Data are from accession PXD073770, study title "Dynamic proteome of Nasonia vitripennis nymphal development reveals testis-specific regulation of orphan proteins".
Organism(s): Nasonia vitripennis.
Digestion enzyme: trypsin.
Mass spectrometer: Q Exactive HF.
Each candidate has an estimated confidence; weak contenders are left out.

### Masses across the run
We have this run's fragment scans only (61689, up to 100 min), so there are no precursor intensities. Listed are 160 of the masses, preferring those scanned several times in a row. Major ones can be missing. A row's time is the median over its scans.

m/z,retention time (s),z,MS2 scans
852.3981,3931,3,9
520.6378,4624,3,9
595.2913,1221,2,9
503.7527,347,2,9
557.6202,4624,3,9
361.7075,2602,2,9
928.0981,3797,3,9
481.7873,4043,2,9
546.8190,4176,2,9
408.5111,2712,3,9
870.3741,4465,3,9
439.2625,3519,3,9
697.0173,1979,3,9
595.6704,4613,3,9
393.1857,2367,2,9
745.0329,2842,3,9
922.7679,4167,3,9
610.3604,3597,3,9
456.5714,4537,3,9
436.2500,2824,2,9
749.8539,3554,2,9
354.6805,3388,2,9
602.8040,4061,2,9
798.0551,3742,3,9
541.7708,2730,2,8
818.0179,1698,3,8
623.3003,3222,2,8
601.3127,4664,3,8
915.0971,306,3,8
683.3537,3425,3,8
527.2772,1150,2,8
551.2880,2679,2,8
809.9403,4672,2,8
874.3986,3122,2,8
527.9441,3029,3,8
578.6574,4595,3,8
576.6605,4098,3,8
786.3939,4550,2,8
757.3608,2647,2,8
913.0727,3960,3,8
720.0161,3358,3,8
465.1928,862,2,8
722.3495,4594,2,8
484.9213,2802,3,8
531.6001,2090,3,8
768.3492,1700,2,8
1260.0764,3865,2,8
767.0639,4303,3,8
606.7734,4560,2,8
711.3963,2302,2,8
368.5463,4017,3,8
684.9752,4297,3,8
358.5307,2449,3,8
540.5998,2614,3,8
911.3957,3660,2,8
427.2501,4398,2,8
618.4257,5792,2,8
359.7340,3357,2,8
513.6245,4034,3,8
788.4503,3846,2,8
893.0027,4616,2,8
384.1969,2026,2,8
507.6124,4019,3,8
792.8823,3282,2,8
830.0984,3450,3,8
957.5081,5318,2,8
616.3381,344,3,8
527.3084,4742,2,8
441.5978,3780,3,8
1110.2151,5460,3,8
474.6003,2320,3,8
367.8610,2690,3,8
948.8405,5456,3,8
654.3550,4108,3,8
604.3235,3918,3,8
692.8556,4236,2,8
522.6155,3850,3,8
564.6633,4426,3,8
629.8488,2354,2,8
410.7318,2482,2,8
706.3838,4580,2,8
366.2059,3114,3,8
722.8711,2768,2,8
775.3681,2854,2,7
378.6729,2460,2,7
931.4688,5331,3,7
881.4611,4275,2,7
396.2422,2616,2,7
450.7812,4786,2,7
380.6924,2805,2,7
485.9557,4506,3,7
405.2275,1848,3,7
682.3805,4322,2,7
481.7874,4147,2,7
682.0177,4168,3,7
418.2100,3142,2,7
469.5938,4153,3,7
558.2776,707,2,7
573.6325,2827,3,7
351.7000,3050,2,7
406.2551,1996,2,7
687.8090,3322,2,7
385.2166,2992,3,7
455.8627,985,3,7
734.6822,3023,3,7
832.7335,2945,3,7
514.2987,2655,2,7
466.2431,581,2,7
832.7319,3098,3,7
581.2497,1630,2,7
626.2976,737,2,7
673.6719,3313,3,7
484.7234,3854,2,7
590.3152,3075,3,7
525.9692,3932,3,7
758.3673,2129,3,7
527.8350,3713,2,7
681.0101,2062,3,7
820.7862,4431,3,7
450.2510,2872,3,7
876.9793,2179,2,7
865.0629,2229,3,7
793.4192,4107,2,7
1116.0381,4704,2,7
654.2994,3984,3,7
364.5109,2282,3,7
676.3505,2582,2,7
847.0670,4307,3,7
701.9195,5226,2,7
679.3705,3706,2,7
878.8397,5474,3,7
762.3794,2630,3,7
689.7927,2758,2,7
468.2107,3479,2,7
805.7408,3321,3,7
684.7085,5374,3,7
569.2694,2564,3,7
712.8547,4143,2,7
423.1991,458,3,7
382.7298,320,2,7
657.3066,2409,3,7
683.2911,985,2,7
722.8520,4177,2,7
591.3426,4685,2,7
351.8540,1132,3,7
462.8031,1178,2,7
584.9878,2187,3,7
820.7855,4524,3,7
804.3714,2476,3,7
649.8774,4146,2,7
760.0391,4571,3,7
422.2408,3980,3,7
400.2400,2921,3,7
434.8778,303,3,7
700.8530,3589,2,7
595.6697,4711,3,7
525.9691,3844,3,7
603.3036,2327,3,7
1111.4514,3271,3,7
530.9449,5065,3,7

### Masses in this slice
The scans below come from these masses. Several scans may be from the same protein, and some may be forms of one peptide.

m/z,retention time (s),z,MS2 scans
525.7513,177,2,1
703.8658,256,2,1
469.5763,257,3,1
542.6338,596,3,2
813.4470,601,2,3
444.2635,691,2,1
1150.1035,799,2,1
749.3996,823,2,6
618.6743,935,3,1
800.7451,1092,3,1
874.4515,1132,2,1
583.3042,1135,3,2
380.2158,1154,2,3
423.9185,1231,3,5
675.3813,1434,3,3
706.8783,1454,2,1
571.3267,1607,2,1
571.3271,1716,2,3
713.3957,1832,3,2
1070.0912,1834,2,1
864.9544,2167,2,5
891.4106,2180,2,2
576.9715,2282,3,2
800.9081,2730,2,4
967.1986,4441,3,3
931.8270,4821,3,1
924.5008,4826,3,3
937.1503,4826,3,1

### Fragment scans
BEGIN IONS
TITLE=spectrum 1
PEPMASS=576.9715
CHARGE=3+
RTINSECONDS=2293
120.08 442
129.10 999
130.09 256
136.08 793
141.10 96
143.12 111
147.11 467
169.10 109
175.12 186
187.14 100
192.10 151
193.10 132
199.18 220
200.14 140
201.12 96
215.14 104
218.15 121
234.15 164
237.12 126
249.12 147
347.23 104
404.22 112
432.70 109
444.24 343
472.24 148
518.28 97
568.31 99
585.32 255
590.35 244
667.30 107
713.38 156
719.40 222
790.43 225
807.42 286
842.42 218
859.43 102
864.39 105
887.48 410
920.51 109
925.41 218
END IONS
Assigned peaks: y1-H2O (129.10); y1-NH3 (130.09); y1 (147.11); y2-H2O (200.14); y2-NH3 (201.12); y2 (218.15); y9++ (444.24); b4 (472.24); b5 (585.32); y6 (590.35); b6 (713.38); y7 (719.40); y8 (790.43); b7 (842.42); y9 (887.48)
Peptide: KVDEIQEPAESTLAAK - 0.99
Source protein: Uncharacterized protein (A0A7M7IMA8)

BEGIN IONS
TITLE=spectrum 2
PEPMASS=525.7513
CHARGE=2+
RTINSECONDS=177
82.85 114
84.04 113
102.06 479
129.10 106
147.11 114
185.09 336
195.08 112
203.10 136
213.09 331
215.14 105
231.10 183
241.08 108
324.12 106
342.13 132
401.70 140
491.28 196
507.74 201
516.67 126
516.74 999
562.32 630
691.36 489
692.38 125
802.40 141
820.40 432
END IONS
Assigned peaks: immonium E-H2O (84.04); a1 (102.06); y1-H2O (129.10); y1 (147.11); a2 (203.10); b2-H2O (213.09); b2 (231.10); b3-H2O (342.13); y7-H2O++ (401.70); y4 (491.28); p-H2O++ (516.74); y5 (562.32); y6 (691.36); y7-H2O (802.40); y7 (820.40)
Peptide: ETEEASKEK - 0.99
Source protein: Uncharacterized protein (A0A7M7IMA8)

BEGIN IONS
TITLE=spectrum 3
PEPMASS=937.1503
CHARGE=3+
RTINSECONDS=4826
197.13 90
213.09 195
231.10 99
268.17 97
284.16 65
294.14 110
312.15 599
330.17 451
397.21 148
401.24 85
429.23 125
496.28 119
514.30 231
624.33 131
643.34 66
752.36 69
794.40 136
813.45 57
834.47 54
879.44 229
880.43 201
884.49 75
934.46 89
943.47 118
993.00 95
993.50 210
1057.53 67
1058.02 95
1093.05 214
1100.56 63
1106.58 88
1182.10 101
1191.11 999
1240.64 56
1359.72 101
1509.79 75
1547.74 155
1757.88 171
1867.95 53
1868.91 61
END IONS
Assigned peaks: none made
Peptide: no peptide assigned

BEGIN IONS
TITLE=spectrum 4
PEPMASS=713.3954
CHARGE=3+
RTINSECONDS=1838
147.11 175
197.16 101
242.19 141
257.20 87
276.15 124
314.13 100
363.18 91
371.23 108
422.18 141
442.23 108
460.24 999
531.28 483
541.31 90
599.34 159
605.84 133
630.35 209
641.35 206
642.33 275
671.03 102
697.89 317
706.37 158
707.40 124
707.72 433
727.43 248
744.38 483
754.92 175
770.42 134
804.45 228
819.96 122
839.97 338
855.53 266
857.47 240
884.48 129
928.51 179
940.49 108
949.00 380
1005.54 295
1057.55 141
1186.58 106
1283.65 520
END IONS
Assigned peaks: y1 (147.11); b2 (242.19); internal KK (257.20); y2 (276.15); internal PSE (314.13); y3 (363.18); b3 (371.23); y4-H2O (442.23); y4 (460.24); y5 (531.28); b9++ (541.31); b5 (599.34); b10++ (605.84); y6 (630.35); b11++ (641.35); y12++ (642.33); b12++ (697.89); y13++ (706.37); p-H2O+++ (707.40); p-NH3+++ (707.72); b6 (727.43); y7 (744.38); b13++ (754.92); y14++ (770.42); b14++ (804.45); y15++ (819.96); b15++ (839.97); b7 (855.53); y8 (857.47); y16++ (884.48); y9 (928.51); y17-NH3++ (940.49); y17++ (949.00); y18++ (1005.54); y10 (1057.55); y11 (1186.58); y12 (1283.65)
Peptide: KLEEVKKPEEALNVAPSEK - 0.99
Source protein: Uncharacterized protein (A0A7M7IMA8)

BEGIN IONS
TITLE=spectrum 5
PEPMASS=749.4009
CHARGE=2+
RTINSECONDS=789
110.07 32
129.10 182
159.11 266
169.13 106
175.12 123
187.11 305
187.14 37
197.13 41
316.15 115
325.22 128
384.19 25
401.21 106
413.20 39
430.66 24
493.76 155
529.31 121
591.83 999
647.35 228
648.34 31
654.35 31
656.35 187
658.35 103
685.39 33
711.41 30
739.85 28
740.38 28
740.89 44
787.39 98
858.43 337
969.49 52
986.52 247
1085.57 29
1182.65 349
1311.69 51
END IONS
Assigned peaks: a2 (159.11); internal PV-CO (169.13); y1 (175.12); b2 (187.11); internal PV (197.13); b3 (316.15); internal PVK (325.22); y3-NH3 (384.19); y3 (401.21); b4 (413.20); y8++ (493.76); y4 (529.31); y10++ (591.83); y11-H2O++ (647.35); y11++ (656.35); y5 (658.35); b7 (711.41); p-NH3++ (740.89); y6 (787.39); y7 (858.43); b9 (969.49); y8 (986.52); y10 (1182.65); y11 (1311.69)
Peptide: SVEPVKAEEKPER - 0.99
Source protein: Uncharacterized protein (A0A7M7IMA8)

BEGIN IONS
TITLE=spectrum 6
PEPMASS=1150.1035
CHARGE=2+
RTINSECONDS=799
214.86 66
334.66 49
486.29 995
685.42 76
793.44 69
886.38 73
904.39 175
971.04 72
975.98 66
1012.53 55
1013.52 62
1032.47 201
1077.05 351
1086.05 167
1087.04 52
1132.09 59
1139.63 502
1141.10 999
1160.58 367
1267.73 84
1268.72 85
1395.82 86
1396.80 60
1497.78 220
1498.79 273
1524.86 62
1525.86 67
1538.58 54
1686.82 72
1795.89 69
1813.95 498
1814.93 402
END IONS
Assigned peaks: y4 (486.29); y6 (685.42); b8-H2O (886.38); b8 (904.39); b18++ (1012.53); b9 (1032.47); b19++ (1077.05); y10 (1139.63); p-H2O++ (1141.10); b10 (1160.58); y11 (1267.73); y11 isotope (1268.72); y12 (1395.82); y13 (1524.86); y13 isotope (1525.86); b16-H2O (1795.89)
Peptide: ETEEASKEKKPVEEAKPLEK - 0.90
Source protein: Uncharacterized protein (A0A7M7IMA8)

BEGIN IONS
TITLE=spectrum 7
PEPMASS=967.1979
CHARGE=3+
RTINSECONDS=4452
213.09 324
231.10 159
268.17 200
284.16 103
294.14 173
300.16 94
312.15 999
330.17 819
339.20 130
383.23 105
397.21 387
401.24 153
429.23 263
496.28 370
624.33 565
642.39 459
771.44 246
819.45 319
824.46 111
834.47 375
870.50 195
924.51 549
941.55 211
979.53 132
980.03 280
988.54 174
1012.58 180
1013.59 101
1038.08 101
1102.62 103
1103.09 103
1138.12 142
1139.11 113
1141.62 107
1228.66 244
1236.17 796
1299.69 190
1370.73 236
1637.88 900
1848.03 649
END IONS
Assigned peaks: b2-H2O (213.09); b2 (231.10); internal PVA (268.17); internal VAE (300.16); b3-H2O (312.15); b3 (330.17); internal QPI (339.20); internal PVAE (397.21); a4 (401.24); b4 (429.23); internal PVAEV (496.28); internal PVAEVQ (624.33); y6 (642.39); y7 (771.44); y17++ (819.45); y8 (870.50); b9 (924.51); y9 (941.55); y20-H2O++ (979.53); y20-NH3++ (980.03); y20++ (988.54); y10 (1012.58); y21++ (1038.08); y22++ (1102.62); y23++ (1138.12); y11 (1141.62); y12 (1228.66); y25++ (1236.17); y13 (1299.69); y14 (1370.73); y17 (1637.88); y19 (1848.03)
Peptide: ETVVPVAEVQPIPAVAASEAAVEPAQAKK - 0.99
Source protein: Uncharacterized protein (A0A7M7IMA8)

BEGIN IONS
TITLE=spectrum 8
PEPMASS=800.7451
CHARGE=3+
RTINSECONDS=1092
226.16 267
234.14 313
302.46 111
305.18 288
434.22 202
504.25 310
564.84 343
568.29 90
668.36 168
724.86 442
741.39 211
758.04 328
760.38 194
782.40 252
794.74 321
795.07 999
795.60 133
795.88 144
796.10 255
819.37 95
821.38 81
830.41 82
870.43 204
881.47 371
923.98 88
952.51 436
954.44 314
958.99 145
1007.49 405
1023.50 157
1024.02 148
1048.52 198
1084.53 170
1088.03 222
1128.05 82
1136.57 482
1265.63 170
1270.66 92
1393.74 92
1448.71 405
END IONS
Assigned peaks: b2 (226.16); y2 (234.14); y3 (305.18); y4 (434.22); y9++ (504.25); y10++ (568.29); b6 (668.36); y13++ (724.86); y7 (741.39); y21+++ (758.04); y14++ (760.38); b7 (782.40); p-H2O+++ (794.74); p-NH3+++ (795.07); b15++ (830.41); y8 (870.43); b8 (881.47); b9 (952.51); y18++ (958.99); y9 (1007.49); y19++ (1023.50); b19++ (1048.52); y20++ (1088.03); y21-NH3++ (1128.05); b12 (1265.63); b13 (1393.74); y13 (1448.71)
Peptide: KPEEALNVAPSEKHEHAVEASK - 0.99
Source protein: Uncharacterized protein (A0A7M7IMA8)

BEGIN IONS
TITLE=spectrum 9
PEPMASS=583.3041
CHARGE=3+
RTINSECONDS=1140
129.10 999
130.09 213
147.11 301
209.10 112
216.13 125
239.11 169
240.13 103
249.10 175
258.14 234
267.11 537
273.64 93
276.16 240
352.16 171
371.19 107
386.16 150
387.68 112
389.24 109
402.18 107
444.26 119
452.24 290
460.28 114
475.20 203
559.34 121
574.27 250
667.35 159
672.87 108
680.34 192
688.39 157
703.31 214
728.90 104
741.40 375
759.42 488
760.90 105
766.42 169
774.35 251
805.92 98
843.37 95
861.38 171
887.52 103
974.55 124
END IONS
Assigned peaks: y1-H2O (129.10); y1-NH3 (130.09); y1 (147.11); internal HA (209.10); internal SK (216.13); a2 (239.11); b2-H2O (249.10); y2-H2O (258.14); b2 (267.11); y2 (276.16); b6++ (352.16); internal AVEA (371.19); b3-H2O (386.16); b7++ (387.68); y3 (389.24); y8++ (444.26); y4 (460.28); b4 (475.20); y5 (559.34); b5 (574.27); y13++ (672.87); b13++ (680.34); y6 (688.39); b6 (703.31); y14++ (741.40); y7 (759.42); b7 (774.35); y15++ (805.92); b8-H2O (843.37); b8 (861.38); y8 (887.52); y9 (974.55)
Peptide: HEHAVEASKAEVAIEK - 0.99
Source protein: Uncharacterized protein (A0A7M7IMA8)

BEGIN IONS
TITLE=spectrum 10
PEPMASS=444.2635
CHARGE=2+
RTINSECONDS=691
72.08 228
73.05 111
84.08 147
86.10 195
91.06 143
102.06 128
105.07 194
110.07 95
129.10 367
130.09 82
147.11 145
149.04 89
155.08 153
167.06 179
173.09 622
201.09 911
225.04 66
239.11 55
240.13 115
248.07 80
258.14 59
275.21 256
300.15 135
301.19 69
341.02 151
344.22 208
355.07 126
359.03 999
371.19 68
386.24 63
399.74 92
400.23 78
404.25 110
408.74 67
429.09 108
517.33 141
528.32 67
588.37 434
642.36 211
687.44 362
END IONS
Assigned peaks: immonium V (72.08); immonium K-NH3 (84.08); immonium L/I (86.10); immonium E (102.06); y1-H2O (129.10); y1-NH3 (130.09); y1 (147.11); a2 (173.09); b2 (201.09); internal EK-H2O (240.13); internal EK (258.14); y2 (275.21); b3 (300.15); y6++ (344.22); b4 (371.19); y3-H2O (386.24); y7-H2O++ (399.74); y7-NH3++ (400.23); y3 (404.25); y7++ (408.74); y4 (517.33); y5 (588.37); y6 (687.44)
Peptide: AEVAIEKK - 0.99
Source protein: Uncharacterized protein (A0A7M7IMA8)

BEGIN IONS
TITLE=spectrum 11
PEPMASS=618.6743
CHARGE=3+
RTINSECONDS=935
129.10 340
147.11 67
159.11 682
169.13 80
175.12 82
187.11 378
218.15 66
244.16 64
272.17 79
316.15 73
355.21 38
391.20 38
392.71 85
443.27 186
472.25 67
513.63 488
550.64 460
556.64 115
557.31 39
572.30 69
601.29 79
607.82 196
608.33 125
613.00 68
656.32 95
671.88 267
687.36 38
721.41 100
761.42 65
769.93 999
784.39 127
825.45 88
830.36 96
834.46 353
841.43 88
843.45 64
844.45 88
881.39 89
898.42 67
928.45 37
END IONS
Against scan 5, this peptide measures about 356.21 Da heavier. Recurring here: scan 5's b2, b3 and y1. Shifted by that mass, divided by the ion's charge: scan 5's y8++ to 671.88 (y11++ here), y10++ to 769.93 (y13++ here), y11++ to 834.46 (y14++ here).
Assigned peaks: a2 (159.11); y1 (175.12); b2 (187.11); b3 (316.15); y7++ (443.27); y13+++ (513.63); y14+++ (556.64); y9++ (572.30); y10++ (607.82); p-NH3+++ (613.00); y11++ (671.88); y12++ (721.41); y13-NH3++ (761.42); y13++ (769.93); y14-H2O++ (825.45); y14++ (834.46)
Peptide: SVEPVKAEEKPERVTR - 0.99
Source protein: Uncharacterized protein (A0A7M7IMA8)

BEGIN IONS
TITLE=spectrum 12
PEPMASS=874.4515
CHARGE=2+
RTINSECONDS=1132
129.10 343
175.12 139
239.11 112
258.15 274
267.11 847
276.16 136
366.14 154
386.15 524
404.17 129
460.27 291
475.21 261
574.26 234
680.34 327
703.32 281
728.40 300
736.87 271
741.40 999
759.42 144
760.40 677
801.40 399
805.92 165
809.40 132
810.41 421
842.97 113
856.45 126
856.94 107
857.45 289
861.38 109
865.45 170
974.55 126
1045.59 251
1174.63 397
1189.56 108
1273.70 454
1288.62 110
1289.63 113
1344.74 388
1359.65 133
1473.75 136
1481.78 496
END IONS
Same neutral mass as scan 9, at another charge and at about the same time. Recurring here: that scan's b8, b13++, y2, y4, y7, y9, y14++ and y15++.
Assigned peaks: y1-H2O (129.10); a2 (239.11); y2-H2O (258.15); b2 (267.11); y2 (276.16); b3-H2O (386.15); b3 (404.17); y4 (460.27); b4 (475.21); b5 (574.26); b13++ (680.34); b6 (703.32); b14++ (736.87); y14++ (741.40); y7 (759.42); b15++ (801.40); y15++ (805.92); b8 (861.38); p-H2O++ (865.45); y9 (974.55); y10 (1045.59); y11 (1174.63); b11 (1189.56); y12 (1273.70); b12 (1288.62); b12 isotope (1289.63); y13 (1344.74); b13 (1359.65); y14 (1481.78)
Peptide: HEHAVEASKAEVAIEK - 0.99
Source protein: Uncharacterized protein (A0A7M7IMA8)

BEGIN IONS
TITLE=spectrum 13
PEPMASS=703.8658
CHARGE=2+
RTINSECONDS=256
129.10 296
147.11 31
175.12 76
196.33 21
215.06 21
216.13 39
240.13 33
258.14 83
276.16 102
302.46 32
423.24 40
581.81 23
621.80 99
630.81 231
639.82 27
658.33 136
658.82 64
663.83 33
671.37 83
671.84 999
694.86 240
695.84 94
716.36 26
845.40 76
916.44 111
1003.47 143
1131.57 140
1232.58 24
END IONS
Assigned peaks: y1-H2O (129.10); y1 (147.11); y2-H2O (258.14); y2 (276.16); b11-H2O++ (621.80); b11++ (630.81); p-H2O++ (694.86); b6 (716.36); b7 (845.40); b8 (916.44); b9 (1003.47); b10 (1131.57)
Peptide: VTRETEEASKEK - 0.90
Source protein: Uncharacterized protein (A0A7M7IMA8)

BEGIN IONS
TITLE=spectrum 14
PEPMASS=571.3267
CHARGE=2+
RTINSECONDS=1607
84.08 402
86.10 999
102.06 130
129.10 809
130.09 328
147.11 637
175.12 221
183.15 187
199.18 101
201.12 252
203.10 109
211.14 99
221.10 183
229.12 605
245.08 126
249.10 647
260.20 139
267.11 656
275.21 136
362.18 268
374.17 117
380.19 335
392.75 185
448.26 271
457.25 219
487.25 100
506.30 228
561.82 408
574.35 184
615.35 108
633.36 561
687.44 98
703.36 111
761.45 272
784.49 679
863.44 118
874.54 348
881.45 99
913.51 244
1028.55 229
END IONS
Assigned peaks: immonium K-NH3 (84.08); immonium L/I (86.10); immonium E (102.06); y1-H2O (129.10); y1-NH3 (130.09); y1 (147.11); a2 (201.12); b2 (229.12); y2 (275.21); y7++ (392.75); y8-H2O++ (448.26); y5 (574.35); y6 (687.44); y7 (784.49); y9 (1028.55)
Peptide: IDEPIAVEKK - 0.99
Source protein: Uncharacterized protein (A0A7M7IMA8)
Likely interfering peptide: EHLKPEFIK, charge 2, m/z 570.82; its peaks: y2 (260.20); b2 (267.11); b3 (380.19); y5 (633.36); y6 (761.45); y7 (874.54); b7 (881.45)

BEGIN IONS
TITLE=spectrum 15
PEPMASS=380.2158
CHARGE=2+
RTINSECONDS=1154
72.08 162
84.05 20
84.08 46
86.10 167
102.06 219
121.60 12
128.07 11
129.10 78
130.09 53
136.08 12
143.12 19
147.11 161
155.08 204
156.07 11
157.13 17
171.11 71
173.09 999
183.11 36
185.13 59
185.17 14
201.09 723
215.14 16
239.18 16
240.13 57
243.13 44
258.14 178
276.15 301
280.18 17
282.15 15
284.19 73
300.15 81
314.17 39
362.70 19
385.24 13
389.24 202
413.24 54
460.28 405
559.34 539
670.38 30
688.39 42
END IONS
Relative to scan 10, the neutral mass is about 128.10 Da lighter. Recurring here: scan 10's b2, b3 and y1. Shifted by that mass, divided by the ion's charge: scan 10's y3 to 276.15 (y2 here), y4 to 389.24 (y3 here), y5 to 460.28 (y4 here), y6 to 559.34 (y5 here), y6++ to 280.18 (y5++ here).
Assigned peaks: immonium V (72.08); immonium E-H2O (84.05); immonium K-NH3 (84.08); immonium L/I (86.10); immonium E (102.06); y1-H2O (129.10); y1-NH3 (130.09); internal VA-CO (143.12); y1 (147.11); internal AI-CO (157.13); internal VA (171.11); a2 (173.09); internal AI (185.13); b2 (201.09); internal IE-CO (215.14); internal IE (243.13); y2-H2O (258.14); y2 (276.15); y5++ (280.18); b3-H2O (282.15); internal VAI (284.19); b3 (300.15); internal AIE (314.17); y3 (389.24); internal EVAI (413.24); y4 (460.28); y5 (559.34); y6-H2O (670.38); y6 (688.39)
Peptide: AEVAIEK - 0.99
Source protein: Uncharacterized protein (A0A7M7IMA8)

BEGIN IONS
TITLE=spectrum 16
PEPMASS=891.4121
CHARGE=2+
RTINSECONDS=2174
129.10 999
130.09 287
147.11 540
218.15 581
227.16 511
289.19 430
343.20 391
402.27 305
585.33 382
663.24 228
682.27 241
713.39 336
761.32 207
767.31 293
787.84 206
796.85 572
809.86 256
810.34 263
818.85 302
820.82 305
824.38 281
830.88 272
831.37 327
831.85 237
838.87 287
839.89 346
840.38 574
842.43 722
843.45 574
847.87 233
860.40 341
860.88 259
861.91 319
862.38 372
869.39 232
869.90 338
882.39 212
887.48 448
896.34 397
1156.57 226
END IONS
Relative to scan 1, the neutral mass is about 52.92 Da heavier. Recurring here: that scan's b5, y1, y2 and y9.
Assigned peaks: y1-H2O (129.10); y1-NH3 (130.09); y1 (147.11); y2 (218.15); y3 (289.19); b3 (343.20); y4 (402.27); b5 (585.33); y15-NH3++ (818.85); y9 (887.48)
Peptide: KVDEIQEPAESTLAAK plus an iron(III) ion in place of three protons (+52.911 Da), site not determined - 0.90
Source protein: Uncharacterized protein (A0A7M7IMA8)

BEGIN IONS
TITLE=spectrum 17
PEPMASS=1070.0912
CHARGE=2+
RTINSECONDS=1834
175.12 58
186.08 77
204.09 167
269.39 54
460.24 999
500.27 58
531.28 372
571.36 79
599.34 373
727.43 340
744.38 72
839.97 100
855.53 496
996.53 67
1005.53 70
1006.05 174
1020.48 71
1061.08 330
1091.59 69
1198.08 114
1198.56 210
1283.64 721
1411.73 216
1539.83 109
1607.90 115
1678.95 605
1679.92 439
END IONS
Assigned peaks: y4 (460.24); b4 (500.27); y5 (531.28); b5 (599.34); b6 (727.43); y7 (744.38); b15++ (839.97); b7 (855.53); b18++ (996.53); y18++ (1005.53); p-NH3++ (1061.08); y12 (1283.64); y13 (1411.73); y14 (1539.83); b14 (1607.90); b15 (1678.95)
Peptide: KLEEVKKPEEALNVAPSEK via the M+1 peak - 0.99
Source protein: Uncharacterized protein (A0A7M7IMA8)

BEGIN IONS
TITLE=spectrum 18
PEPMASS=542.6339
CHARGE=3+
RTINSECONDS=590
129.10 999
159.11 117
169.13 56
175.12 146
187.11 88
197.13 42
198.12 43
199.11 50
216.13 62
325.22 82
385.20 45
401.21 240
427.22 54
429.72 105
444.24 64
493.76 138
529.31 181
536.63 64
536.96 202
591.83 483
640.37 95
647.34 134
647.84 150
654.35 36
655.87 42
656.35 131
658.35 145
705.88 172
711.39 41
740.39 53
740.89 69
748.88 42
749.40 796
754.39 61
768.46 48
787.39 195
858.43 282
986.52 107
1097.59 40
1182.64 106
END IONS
Relative to scan 5, this peptide measures about 128.09 Da heavier. Recurring here: scan 5's y5, y6, y7, y8, y8++, y10, y10++ and y11++. Moved by the same mass: scan 5's b3 to 444.24 (b4 here), b9 to 1097.59 (b10 here).
Assigned peaks: internal SV-CO (159.11); internal PV-CO (169.13); y1 (175.12); internal SV (187.11); internal PV (197.13); b2-H2O (198.12); b2-NH3 (199.11); b2 (216.13); internal PVK (325.22); y6-H2O++ (385.20); y3 (401.21); b4-NH3 (427.22); y7++ (429.72); b4 (444.24); y8++ (493.76); y4 (529.31); p-H2O+++ (536.63); p-NH3+++ (536.96); y10++ (591.83); b6 (640.37); y11-H2O++ (647.34); y11-H2O++ isotope (647.84); internal PVKAEE (654.35); y11++ (656.35); y5 (658.35); y12++ (705.88); y13-H2O++ (740.39); y13-NH3++ (740.89); y13++ (749.40); b7 (768.46); y6 (787.39); y7 (858.43); y8 (986.52); b10 (1097.59); y10 (1182.64)
Peptide: KSVEPVKAEEKPER - 0.99
Source protein: Uncharacterized protein (A0A7M7IMA8)

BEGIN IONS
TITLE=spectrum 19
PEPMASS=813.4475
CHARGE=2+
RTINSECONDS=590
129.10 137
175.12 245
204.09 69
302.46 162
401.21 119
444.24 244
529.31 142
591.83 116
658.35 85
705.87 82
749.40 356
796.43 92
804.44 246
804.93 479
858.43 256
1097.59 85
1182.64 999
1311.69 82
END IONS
The same neutral mass as scan 18, in a different charge state and at about the same time. Recurring here: scan 18's y3, y4, y5, y7, y10, y10++, y12++ and y13++.
Assigned peaks: y1 (175.12); y3 (401.21); b4 (444.24); y4 (529.31); y10++ (591.83); y5 (658.35); y12++ (705.87); y13++ (749.40); p-H2O++ (804.44); p-NH3++ (804.93); y7 (858.43); b10 (1097.59); y10 (1182.64); y11 (1311.69)
Peptide: KSVEPVKAEEKPER - 0.99
Source protein: Uncharacterized protein (A0A7M7IMA8)

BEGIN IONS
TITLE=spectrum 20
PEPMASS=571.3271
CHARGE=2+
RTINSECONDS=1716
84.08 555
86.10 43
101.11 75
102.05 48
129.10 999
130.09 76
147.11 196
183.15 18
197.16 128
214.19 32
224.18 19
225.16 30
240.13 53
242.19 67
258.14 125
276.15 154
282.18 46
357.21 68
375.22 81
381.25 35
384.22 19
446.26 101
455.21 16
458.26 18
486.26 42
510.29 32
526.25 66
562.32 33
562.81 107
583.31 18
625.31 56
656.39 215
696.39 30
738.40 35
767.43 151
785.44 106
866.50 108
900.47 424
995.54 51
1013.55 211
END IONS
Assigned peaks: immonium K-NH3 (84.08); immonium L/I (86.10); a1 (101.11); immonium E (102.05); y1-H2O (129.10); y1-NH3 (130.09); y1 (147.11); a2 (214.19); b2-H2O (224.18); b2-NH3 (225.16); b2 (242.19); y2-H2O (258.14); y2 (276.15); internal PIA (282.18); b3 (357.21); y3 (375.22); internal PIAV (381.25); b7++ (384.22); y4 (446.26); internal IDEP (455.21); a4 (458.26); b4 (486.26); internal PIAVE (510.29); p-H2O++ (562.32); p-NH3++ (562.81); b5 (583.31); y6 (656.39); b6 (696.39); b7 (767.43); y7 (785.44); b8 (866.50); y8 (900.47); b9 (995.54); y9 (1013.55)
Peptide: KIDEPIAVEK - 0.99
Source protein: Uncharacterized protein (A0A7M7IMA8)

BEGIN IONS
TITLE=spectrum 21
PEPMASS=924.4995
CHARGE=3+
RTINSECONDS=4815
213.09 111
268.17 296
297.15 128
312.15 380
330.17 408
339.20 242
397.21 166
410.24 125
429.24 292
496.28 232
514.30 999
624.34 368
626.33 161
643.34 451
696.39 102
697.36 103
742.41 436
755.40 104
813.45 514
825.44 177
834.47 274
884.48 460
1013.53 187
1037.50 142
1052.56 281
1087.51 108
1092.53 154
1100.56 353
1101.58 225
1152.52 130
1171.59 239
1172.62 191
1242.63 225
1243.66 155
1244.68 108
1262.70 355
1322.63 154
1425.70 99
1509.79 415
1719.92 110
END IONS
Compared with scan 7, this peptide measures about 128.10 Da lighter. Recurring here: that scan's b3 and b4. Shifted by that mass: that scan's y6 to 514.30 (y5 here), y7 to 643.34 (y6 here), y8 to 742.41 (y7 here), y9 to 813.45 (y8 here), y10 to 884.48 (y9 here).
Assigned peaks: b2-H2O (213.09); internal PVA (268.17); internal PAQ (297.15); b3-H2O (312.15); b3 (330.17); internal QPI (339.20); internal PVAE (397.21); internal PAVAA (410.24); b4 (429.24); internal PVAEV (496.28); y5 (514.30); internal PVAEVQ (624.34); y6 (643.34); b7 (696.39); y7 (742.41); y16++ (755.40); y8 (813.45); b8 (825.44); y9 (884.48); y10 (1013.53); b10 (1052.56); y11 (1100.56); y12 (1171.59); y13 (1242.63); b12-H2O (1244.68); b12 (1262.70); y16 (1509.79); y18 (1719.92)
Peptide: ETVVPVAEVQPIPAVAASEAAVEPAQAK - 0.99
Source protein: Uncharacterized protein (A0A7M7IMA8)

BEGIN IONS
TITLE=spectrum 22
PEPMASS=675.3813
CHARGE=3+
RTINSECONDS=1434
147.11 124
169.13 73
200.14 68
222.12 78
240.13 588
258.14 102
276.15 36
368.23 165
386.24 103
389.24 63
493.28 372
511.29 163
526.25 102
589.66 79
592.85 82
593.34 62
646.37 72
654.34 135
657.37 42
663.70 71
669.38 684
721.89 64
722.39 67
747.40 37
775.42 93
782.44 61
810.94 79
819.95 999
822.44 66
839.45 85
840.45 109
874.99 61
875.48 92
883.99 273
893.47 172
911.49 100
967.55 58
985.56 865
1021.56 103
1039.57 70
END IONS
Assigned peaks: y1 (147.11); internal AK (200.14); b2-H2O (240.13); b2 (258.14); y2 (276.15); b3-H2O (368.23); b3 (386.24); y3 (389.24); y8++ (493.28); b9-H2O++ (511.29); internal PVEEA (526.25); y15+++ (589.66); y10++ (592.85); y5 (646.37); internal PVEEAK (654.34); y11++ (657.37); p-H2O+++ (669.38); y12++ (721.89); y12++ isotope (722.39); y6 (775.42); y14-H2O++ (810.94); y14++ (819.95); b7-H2O (822.44); b7 (840.45); b15++ (874.99); y15-NH3++ (875.48); y15++ (883.99); b8-H2O (893.47); b8 (911.49); y8-H2O (967.55); y8 (985.56); b9-H2O (1021.56); b9 (1039.57)
Peptide: EKKPVEEAKPLEKELEK - 0.99
Source protein: Uncharacterized protein (A0A7M7IMA8)

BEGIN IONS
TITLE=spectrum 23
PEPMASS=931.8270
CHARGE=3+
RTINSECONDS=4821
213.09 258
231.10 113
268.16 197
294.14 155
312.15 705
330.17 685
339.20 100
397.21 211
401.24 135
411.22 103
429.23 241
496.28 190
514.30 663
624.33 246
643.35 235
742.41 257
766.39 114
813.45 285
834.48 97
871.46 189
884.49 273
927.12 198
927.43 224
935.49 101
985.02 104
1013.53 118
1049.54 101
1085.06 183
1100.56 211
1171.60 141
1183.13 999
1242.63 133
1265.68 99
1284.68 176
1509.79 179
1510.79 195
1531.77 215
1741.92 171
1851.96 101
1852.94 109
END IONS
Assigned peaks: none made
Peptide: not identified

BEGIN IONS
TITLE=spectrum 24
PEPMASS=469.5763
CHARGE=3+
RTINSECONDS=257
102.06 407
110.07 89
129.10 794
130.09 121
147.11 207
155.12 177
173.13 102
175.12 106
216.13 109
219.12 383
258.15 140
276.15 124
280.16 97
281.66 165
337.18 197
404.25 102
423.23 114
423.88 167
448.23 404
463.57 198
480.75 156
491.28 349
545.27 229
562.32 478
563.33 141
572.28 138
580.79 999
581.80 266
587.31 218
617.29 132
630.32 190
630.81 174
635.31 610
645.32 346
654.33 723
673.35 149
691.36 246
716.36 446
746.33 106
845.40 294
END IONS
Same neutral mass as scan 13, in a different charge state and at about the same time. Shared peaks include scan 13's b6, b7, b11++, y1 and y2.
Assigned peaks: immonium E (102.06); y1-H2O (129.10); y1-NH3 (130.09); y1 (147.11); a2 (173.13); internal SK (216.13); y2-H2O (258.15); y2 (276.15); y5++ (281.66); y6-H2O++ (337.18); y3 (404.25); p-H2O+++ (463.57); y4 (491.28); y5 (562.32); b5 (587.31); b11++ (630.81); y11-H2O++ (645.32); y11++ (654.33); y6-H2O (673.35); y6 (691.36); b6 (716.36); b7 (845.40)
Peptide: VTRETEEASKEK - 0.99
Source protein: Uncharacterized protein (A0A7M7IMA8)

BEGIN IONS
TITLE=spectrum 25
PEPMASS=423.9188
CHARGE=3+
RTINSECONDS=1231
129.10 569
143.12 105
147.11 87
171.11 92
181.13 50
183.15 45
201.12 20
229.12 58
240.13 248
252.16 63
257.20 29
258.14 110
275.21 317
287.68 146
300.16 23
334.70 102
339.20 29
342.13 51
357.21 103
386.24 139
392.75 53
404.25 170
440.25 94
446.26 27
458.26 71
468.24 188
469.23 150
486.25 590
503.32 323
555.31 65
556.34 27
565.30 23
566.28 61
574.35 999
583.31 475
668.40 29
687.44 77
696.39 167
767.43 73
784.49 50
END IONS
Relative to scan 20, the neutral mass is about 128.09 Da heavier. Recurring here: that scan's b3, b4, b5, b6, b7 and y1. Shifted by that mass: that scan's y2 to 404.25 (y3 here), y3 to 503.32 (y4 here), y4 to 574.35 (y5 here), y6 to 784.49 (y7 here).
Assigned peaks: y1-H2O (129.10); internal AV-CO (143.12); y1 (147.11); internal AV (171.11); internal ID-CO (201.12); internal ID (229.12); internal EK-H2O (240.13); y4++ (252.16); y2-H2O (257.20); internal EK (258.14); y2 (275.21); y5++ (287.68); internal AVE (300.16); b3-H2O (339.20); internal DEP (342.13); b3 (357.21); y3-H2O (386.24); y7++ (392.75); y3 (404.25); a4 (458.26); b4-H2O (468.24); b4-NH3 (469.23); b4 (486.25); y4 (503.32); a5 (555.31); y5-H2O (556.34); b5-H2O (565.30); b5-NH3 (566.28); y5 (574.35); b5 (583.31); a6 (668.40); y6 (687.44); b6 (696.39); b7 (767.43); y7 (784.49)
Peptide: KIDEPIAVEKK - 0.99
Source protein: Uncharacterized protein (A0A7M7IMA8)

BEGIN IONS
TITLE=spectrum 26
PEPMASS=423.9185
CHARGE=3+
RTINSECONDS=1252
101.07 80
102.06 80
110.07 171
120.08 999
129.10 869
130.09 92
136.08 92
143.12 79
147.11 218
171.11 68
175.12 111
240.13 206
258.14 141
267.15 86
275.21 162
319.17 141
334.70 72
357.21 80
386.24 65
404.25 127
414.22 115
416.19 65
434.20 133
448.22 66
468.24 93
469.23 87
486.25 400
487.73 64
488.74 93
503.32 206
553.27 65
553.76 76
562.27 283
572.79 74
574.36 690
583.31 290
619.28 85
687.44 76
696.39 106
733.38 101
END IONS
Same precursor as scan 25 and at about the same time. The peaks in common include scan 25's b5, b6, y1, y2, y3, y4, y5 and y6.
Assigned peaks: immonium E (102.06); y1-H2O (129.10); y1-NH3 (130.09); y1 (147.11); y2 (275.21); b3 (357.21); y3-H2O (386.24); y3 (404.25); b4-H2O (468.24); b4-NH3 (469.23); b4 (486.25); y4 (503.32); y5 (574.36); b5 (583.31); y6 (687.44); b6 (696.39)
Peptide: KIDEPIAVEKK - 0.99
Source protein: Uncharacterized protein (A0A7M7IMA8)

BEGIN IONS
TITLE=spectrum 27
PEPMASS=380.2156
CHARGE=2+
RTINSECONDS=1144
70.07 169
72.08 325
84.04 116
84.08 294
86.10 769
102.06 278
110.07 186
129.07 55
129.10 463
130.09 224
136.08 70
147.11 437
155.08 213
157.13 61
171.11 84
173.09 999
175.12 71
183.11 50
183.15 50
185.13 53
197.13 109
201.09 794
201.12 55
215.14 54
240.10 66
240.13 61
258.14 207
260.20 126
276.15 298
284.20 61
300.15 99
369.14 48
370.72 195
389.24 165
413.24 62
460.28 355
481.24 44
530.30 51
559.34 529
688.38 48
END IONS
The same precursor as scan 15 and at about the same time. Recurring here: that scan's b2, b3, y1, y2, y3, y4, y5 and y6.
Assigned peaks: immonium V (72.08); immonium E-H2O (84.04); immonium K-NH3 (84.08); immonium L/I (86.10); immonium E (102.06); y1-H2O (129.10); y1-NH3 (130.09); y1 (147.11); internal AI-CO (157.13); internal VA (171.11); a2 (173.09); internal AI (185.13); b2 (201.09); y2-H2O (258.14); y2 (276.15); internal VAI (284.20); b3 (300.15); y3 (389.24); internal EVAI (413.24); y4 (460.28); y5 (559.34); y6 (688.38)
Peptide: AEVAIEK - 0.99
Source protein: Uncharacterized protein (A0A7M7IMA8)

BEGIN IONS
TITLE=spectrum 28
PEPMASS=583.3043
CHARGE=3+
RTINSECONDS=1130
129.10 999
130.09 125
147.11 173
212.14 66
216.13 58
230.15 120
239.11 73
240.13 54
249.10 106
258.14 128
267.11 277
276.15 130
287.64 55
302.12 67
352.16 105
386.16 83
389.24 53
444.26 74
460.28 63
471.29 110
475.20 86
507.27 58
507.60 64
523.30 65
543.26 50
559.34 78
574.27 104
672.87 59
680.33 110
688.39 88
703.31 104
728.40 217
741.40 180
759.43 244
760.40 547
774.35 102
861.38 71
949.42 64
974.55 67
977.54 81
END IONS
The same precursor as scan 9 and at about the same time. Shared peaks include that scan's y4, y5, y6, y7, y8++, y9, y13++ and y14++.
Assigned peaks: y1-H2O (129.10); y1-NH3 (130.09); y1 (147.11); internal SK (216.13); a2 (239.11); b2-H2O (249.10); y2-H2O (258.14); b2 (267.11); y2 (276.15); b5++ (287.64); b6++ (352.16); b3-H2O (386.16); y3 (389.24); y8++ (444.26); y4 (460.28); b4 (475.20); y10++ (523.30); y5 (559.34); b5 (574.27); y13++ (672.87); b13++ (680.33); y6 (688.39); b6 (703.31); y14++ (741.40); y7 (759.43); b7 (774.35); b8 (861.38); y9 (974.55)
Peptide: HEHAVEASKAEVAIEK - 0.99
Source protein: Uncharacterized protein (A0A7M7IMA8)

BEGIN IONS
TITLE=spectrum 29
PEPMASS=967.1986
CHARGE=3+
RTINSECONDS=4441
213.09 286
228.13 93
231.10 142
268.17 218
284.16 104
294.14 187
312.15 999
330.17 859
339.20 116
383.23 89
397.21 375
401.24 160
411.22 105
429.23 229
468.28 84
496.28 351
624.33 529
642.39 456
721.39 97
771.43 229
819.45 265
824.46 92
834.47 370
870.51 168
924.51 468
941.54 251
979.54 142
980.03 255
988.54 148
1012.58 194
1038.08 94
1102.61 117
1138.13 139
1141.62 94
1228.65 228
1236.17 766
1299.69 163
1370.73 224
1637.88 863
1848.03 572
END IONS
Same precursor as scan 7 and at about the same time. Shared peaks include scan 7's y17, y17++, y19, y20++, y21++, y22++, y23++ and y25++.
Assigned peaks: b2-H2O (213.09); internal VQ (228.13); b2 (231.10); internal PVA (268.17); b3-H2O (312.15); b3 (330.17); internal QPI (339.20); internal PVAE (397.21); a4 (401.24); b4-H2O (411.22); b4 (429.23); internal PVAEV (496.28); internal PVAEVQ (624.33); y6 (642.39); y7 (771.43); y17++ (819.45); y8 (870.51); b9 (924.51); y9 (941.54); y20-H2O++ (979.54); y20-NH3++ (980.03); y20++ (988.54); y10 (1012.58); y21++ (1038.08); y22++ (1102.61); y23++ (1138.13); y11 (1141.62); y12 (1228.65); y25++ (1236.17); y13 (1299.69); y14 (1370.73); y17 (1637.88); y19 (1848.03)
Peptide: ETVVPVAEVQPIPAVAASEAAVEPAQAKK - 0.99
Source protein: Uncharacterized protein (A0A7M7IMA8)

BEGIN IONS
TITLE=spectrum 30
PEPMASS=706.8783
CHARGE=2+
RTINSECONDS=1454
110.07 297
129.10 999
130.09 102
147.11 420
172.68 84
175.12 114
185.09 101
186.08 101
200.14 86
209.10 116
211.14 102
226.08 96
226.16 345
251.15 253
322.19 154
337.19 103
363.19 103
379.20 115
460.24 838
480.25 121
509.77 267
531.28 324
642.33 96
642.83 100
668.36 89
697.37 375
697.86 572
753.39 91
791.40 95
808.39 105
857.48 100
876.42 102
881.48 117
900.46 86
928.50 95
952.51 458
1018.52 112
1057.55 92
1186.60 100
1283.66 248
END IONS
Assigned peaks: y1-H2O (129.10); y1-NH3 (130.09); y1 (147.11); internal PS (185.09); b2 (226.16); b3-H2O (337.19); y3 (363.19); y4 (460.24); y5 (531.28); y12++ (642.33); y12++ isotope (642.83); b6 (668.36); p-H2O++ (697.37); p-NH3++ (697.86); y8 (857.48); b8 (881.48); y9 (928.50); b9 (952.51); y10 (1057.55); y11 (1186.60); y12 (1283.66)
Peptide: KPEEALNVAPSEK via the M+1 peak - 0.99
Source protein: Uncharacterized protein (A0A7M7IMA8)

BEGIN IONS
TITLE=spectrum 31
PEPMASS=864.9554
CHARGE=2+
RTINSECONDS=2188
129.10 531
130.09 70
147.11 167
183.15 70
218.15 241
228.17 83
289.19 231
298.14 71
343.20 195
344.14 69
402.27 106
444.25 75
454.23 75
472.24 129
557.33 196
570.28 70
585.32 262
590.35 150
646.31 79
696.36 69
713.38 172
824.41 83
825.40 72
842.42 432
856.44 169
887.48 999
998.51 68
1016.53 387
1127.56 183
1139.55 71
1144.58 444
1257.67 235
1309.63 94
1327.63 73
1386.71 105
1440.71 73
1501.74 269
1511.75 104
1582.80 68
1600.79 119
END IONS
Same neutral mass as scan 1, in a different charge state, but 2 min earlier. Recurring here: scan 1's b5, b6, b7, y1, y2, y6, y9 and y9++.
Assigned peaks: y1-H2O (129.10); y1-NH3 (130.09); y1 (147.11); y2 (218.15); b2 (228.17); y3 (289.19); internal EPA (298.14); b3 (343.20); internal VDE (344.14); y4 (402.27); y9++ (444.25); b4-H2O (454.23); b4 (472.24); a5 (557.33); b10++ (570.28); b5 (585.32); y6 (590.35); b6-NH3 (696.36); b6 (713.38); b7-H2O (824.41); b7-NH3 (825.40); b7 (842.42); p-NH3++ (856.44); y9 (887.48); y10-H2O (998.51); y10 (1016.53); y11-NH3 (1127.56); b10 (1139.55); y11 (1144.58); y12 (1257.67); b12-H2O (1309.63); b12 (1327.63); y13 (1386.71); b13 (1440.71); y14 (1501.74); b14 (1511.75); b15 (1582.80)
Peptide: KVDEIQEPAESTLAAK - 0.99
Source protein: Uncharacterized protein (A0A7M7IMA8)

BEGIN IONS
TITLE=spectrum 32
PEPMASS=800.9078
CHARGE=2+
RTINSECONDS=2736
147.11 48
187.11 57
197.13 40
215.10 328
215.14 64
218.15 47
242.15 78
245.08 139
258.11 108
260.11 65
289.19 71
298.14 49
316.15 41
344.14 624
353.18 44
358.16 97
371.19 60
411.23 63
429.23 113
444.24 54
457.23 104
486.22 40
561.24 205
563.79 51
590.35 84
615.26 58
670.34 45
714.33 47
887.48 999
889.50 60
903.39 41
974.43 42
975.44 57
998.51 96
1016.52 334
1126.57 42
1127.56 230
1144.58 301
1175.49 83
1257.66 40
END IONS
Compared with scan 1, the neutral mass is about 128.09 Da lighter. The peaks in common include scan 1's y1, y2, y6, y9 and y9++. Moved by the same mass: that scan's b4 to 344.14 (b3 here), b5 to 457.23 (b4 here), b7 to 714.33 (b6 here).
Assigned peaks: y1 (147.11); a2 (187.11); internal TL-H2O (197.13); b2 (215.10); internal TL (215.14); y2 (218.15); internal IQ (242.15); internal DE (245.08); internal QE (258.11); y3 (289.19); internal EPA (298.14); a3 (316.15); b3 (344.14); internal EIQ-H2O (353.18); internal DEI (358.16); internal EIQ (371.19); a4 (429.23); y9++ (444.24); b4 (457.23); internal DEIQ (486.22); y11-H2O++ (563.79); y6 (590.35); b6 (714.33); y9 (887.48); y10-H2O (998.51); y10 (1016.52); y11-H2O (1126.57); y11-NH3 (1127.56); y11 (1144.58); y12 (1257.66)
Peptide: VDEIQEPAESTLAAK - 0.99
Source protein: Uncharacterized protein (A0A7M7IMA8)

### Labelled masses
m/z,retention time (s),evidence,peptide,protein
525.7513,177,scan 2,ETEEASKEK,Uncharacterized protein (A0A7M7IMA8)
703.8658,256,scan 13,VTRETEEASKEK,Uncharacterized protein (A0A7M7IMA8)
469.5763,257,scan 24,VTRETEEASKEK,Uncharacterized protein (A0A7M7IMA8)
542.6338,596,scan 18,KSVEPVKAEEKPER,Uncharacterized protein (A0A7M7IMA8)
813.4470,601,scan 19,KSVEPVKAEEKPER,Uncharacterized protein (A0A7M7IMA8)
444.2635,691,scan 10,AEVAIEKK,Uncharacterized protein (A0A7M7IMA8)
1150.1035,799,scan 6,ETEEASKEKKPVEEAKPLEK,Uncharacterized protein (A0A7M7IMA8)
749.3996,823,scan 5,SVEPVKAEEKPER,Uncharacterized protein (A0A7M7IMA8)
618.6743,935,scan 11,SVEPVKAEEKPERVTR,Uncharacterized protein (A0A7M7IMA8)
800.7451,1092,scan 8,KPEEALNVAPSEKHEHAVEASK,Uncharacterized protein (A0A7M7IMA8)
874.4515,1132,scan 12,HEHAVEASKAEVAIEK,Uncharacterized protein (A0A7M7IMA8)
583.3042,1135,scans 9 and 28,HEHAVEASKAEVAIEK,Uncharacterized protein (A0A7M7IMA8)
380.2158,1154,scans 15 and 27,AEVAIEK,Uncharacterized protein (A0A7M7IMA8)
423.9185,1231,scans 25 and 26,KIDEPIAVEKK,Uncharacterized protein (A0A7M7IMA8)
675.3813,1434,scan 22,EKKPVEEAKPLEKELEK,Uncharacterized protein (A0A7M7IMA8)
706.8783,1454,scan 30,KPEEALNVAPSEK via the M+1 peak,Uncharacterized protein (A0A7M7IMA8)
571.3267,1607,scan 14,IDEPIAVEKK,Uncharacterized protein (A0A7M7IMA8)
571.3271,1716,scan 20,KIDEPIAVEK,Uncharacterized protein (A0A7M7IMA8)
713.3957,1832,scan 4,KLEEVKKPEEALNVAPSEK,Uncharacterized protein (A0A7M7IMA8)
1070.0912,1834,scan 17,KLEEVKKPEEALNVAPSEK via the M+1 peak,Uncharacterized protein (A0A7M7IMA8)
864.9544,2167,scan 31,KVDEIQEPAESTLAAK,Uncharacterized protein (A0A7M7IMA8)
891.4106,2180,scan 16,"KVDEIQEPAESTLAAK, carrying an iron(III) ion in place of three protons (+52.911 Da) at an undetermined site",Uncharacterized protein (A0A7M7IMA8)
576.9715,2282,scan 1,KVDEIQEPAESTLAAK,Uncharacterized protein (A0A7M7IMA8)
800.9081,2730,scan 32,VDEIQEPAESTLAAK,Uncharacterized protein (A0A7M7IMA8)
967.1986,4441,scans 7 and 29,ETVVPVAEVQPIPAVAASEAAVEPAQAKK,Uncharacterized protein (A0A7M7IMA8)
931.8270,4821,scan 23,unlabelled,-
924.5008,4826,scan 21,ETVVPVAEVQPIPAVAASEAAVEPAQAK,Uncharacterized protein (A0A7M7IMA8)
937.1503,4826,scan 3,unlabelled,-

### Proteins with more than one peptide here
- Scans 1, 2, 4, 5, 6, 7, 8, 9, 10, 11, 12, 13, 14, 15, 16, 17, 18, 19, 20, 21, 22, 24, 25, 26, 27, 28, 29, 30, 31 and 32: 20 peptides of Uncharacterized protein (A0A7M7IMA8). These scans cover residues 111-240 of its 524 residues.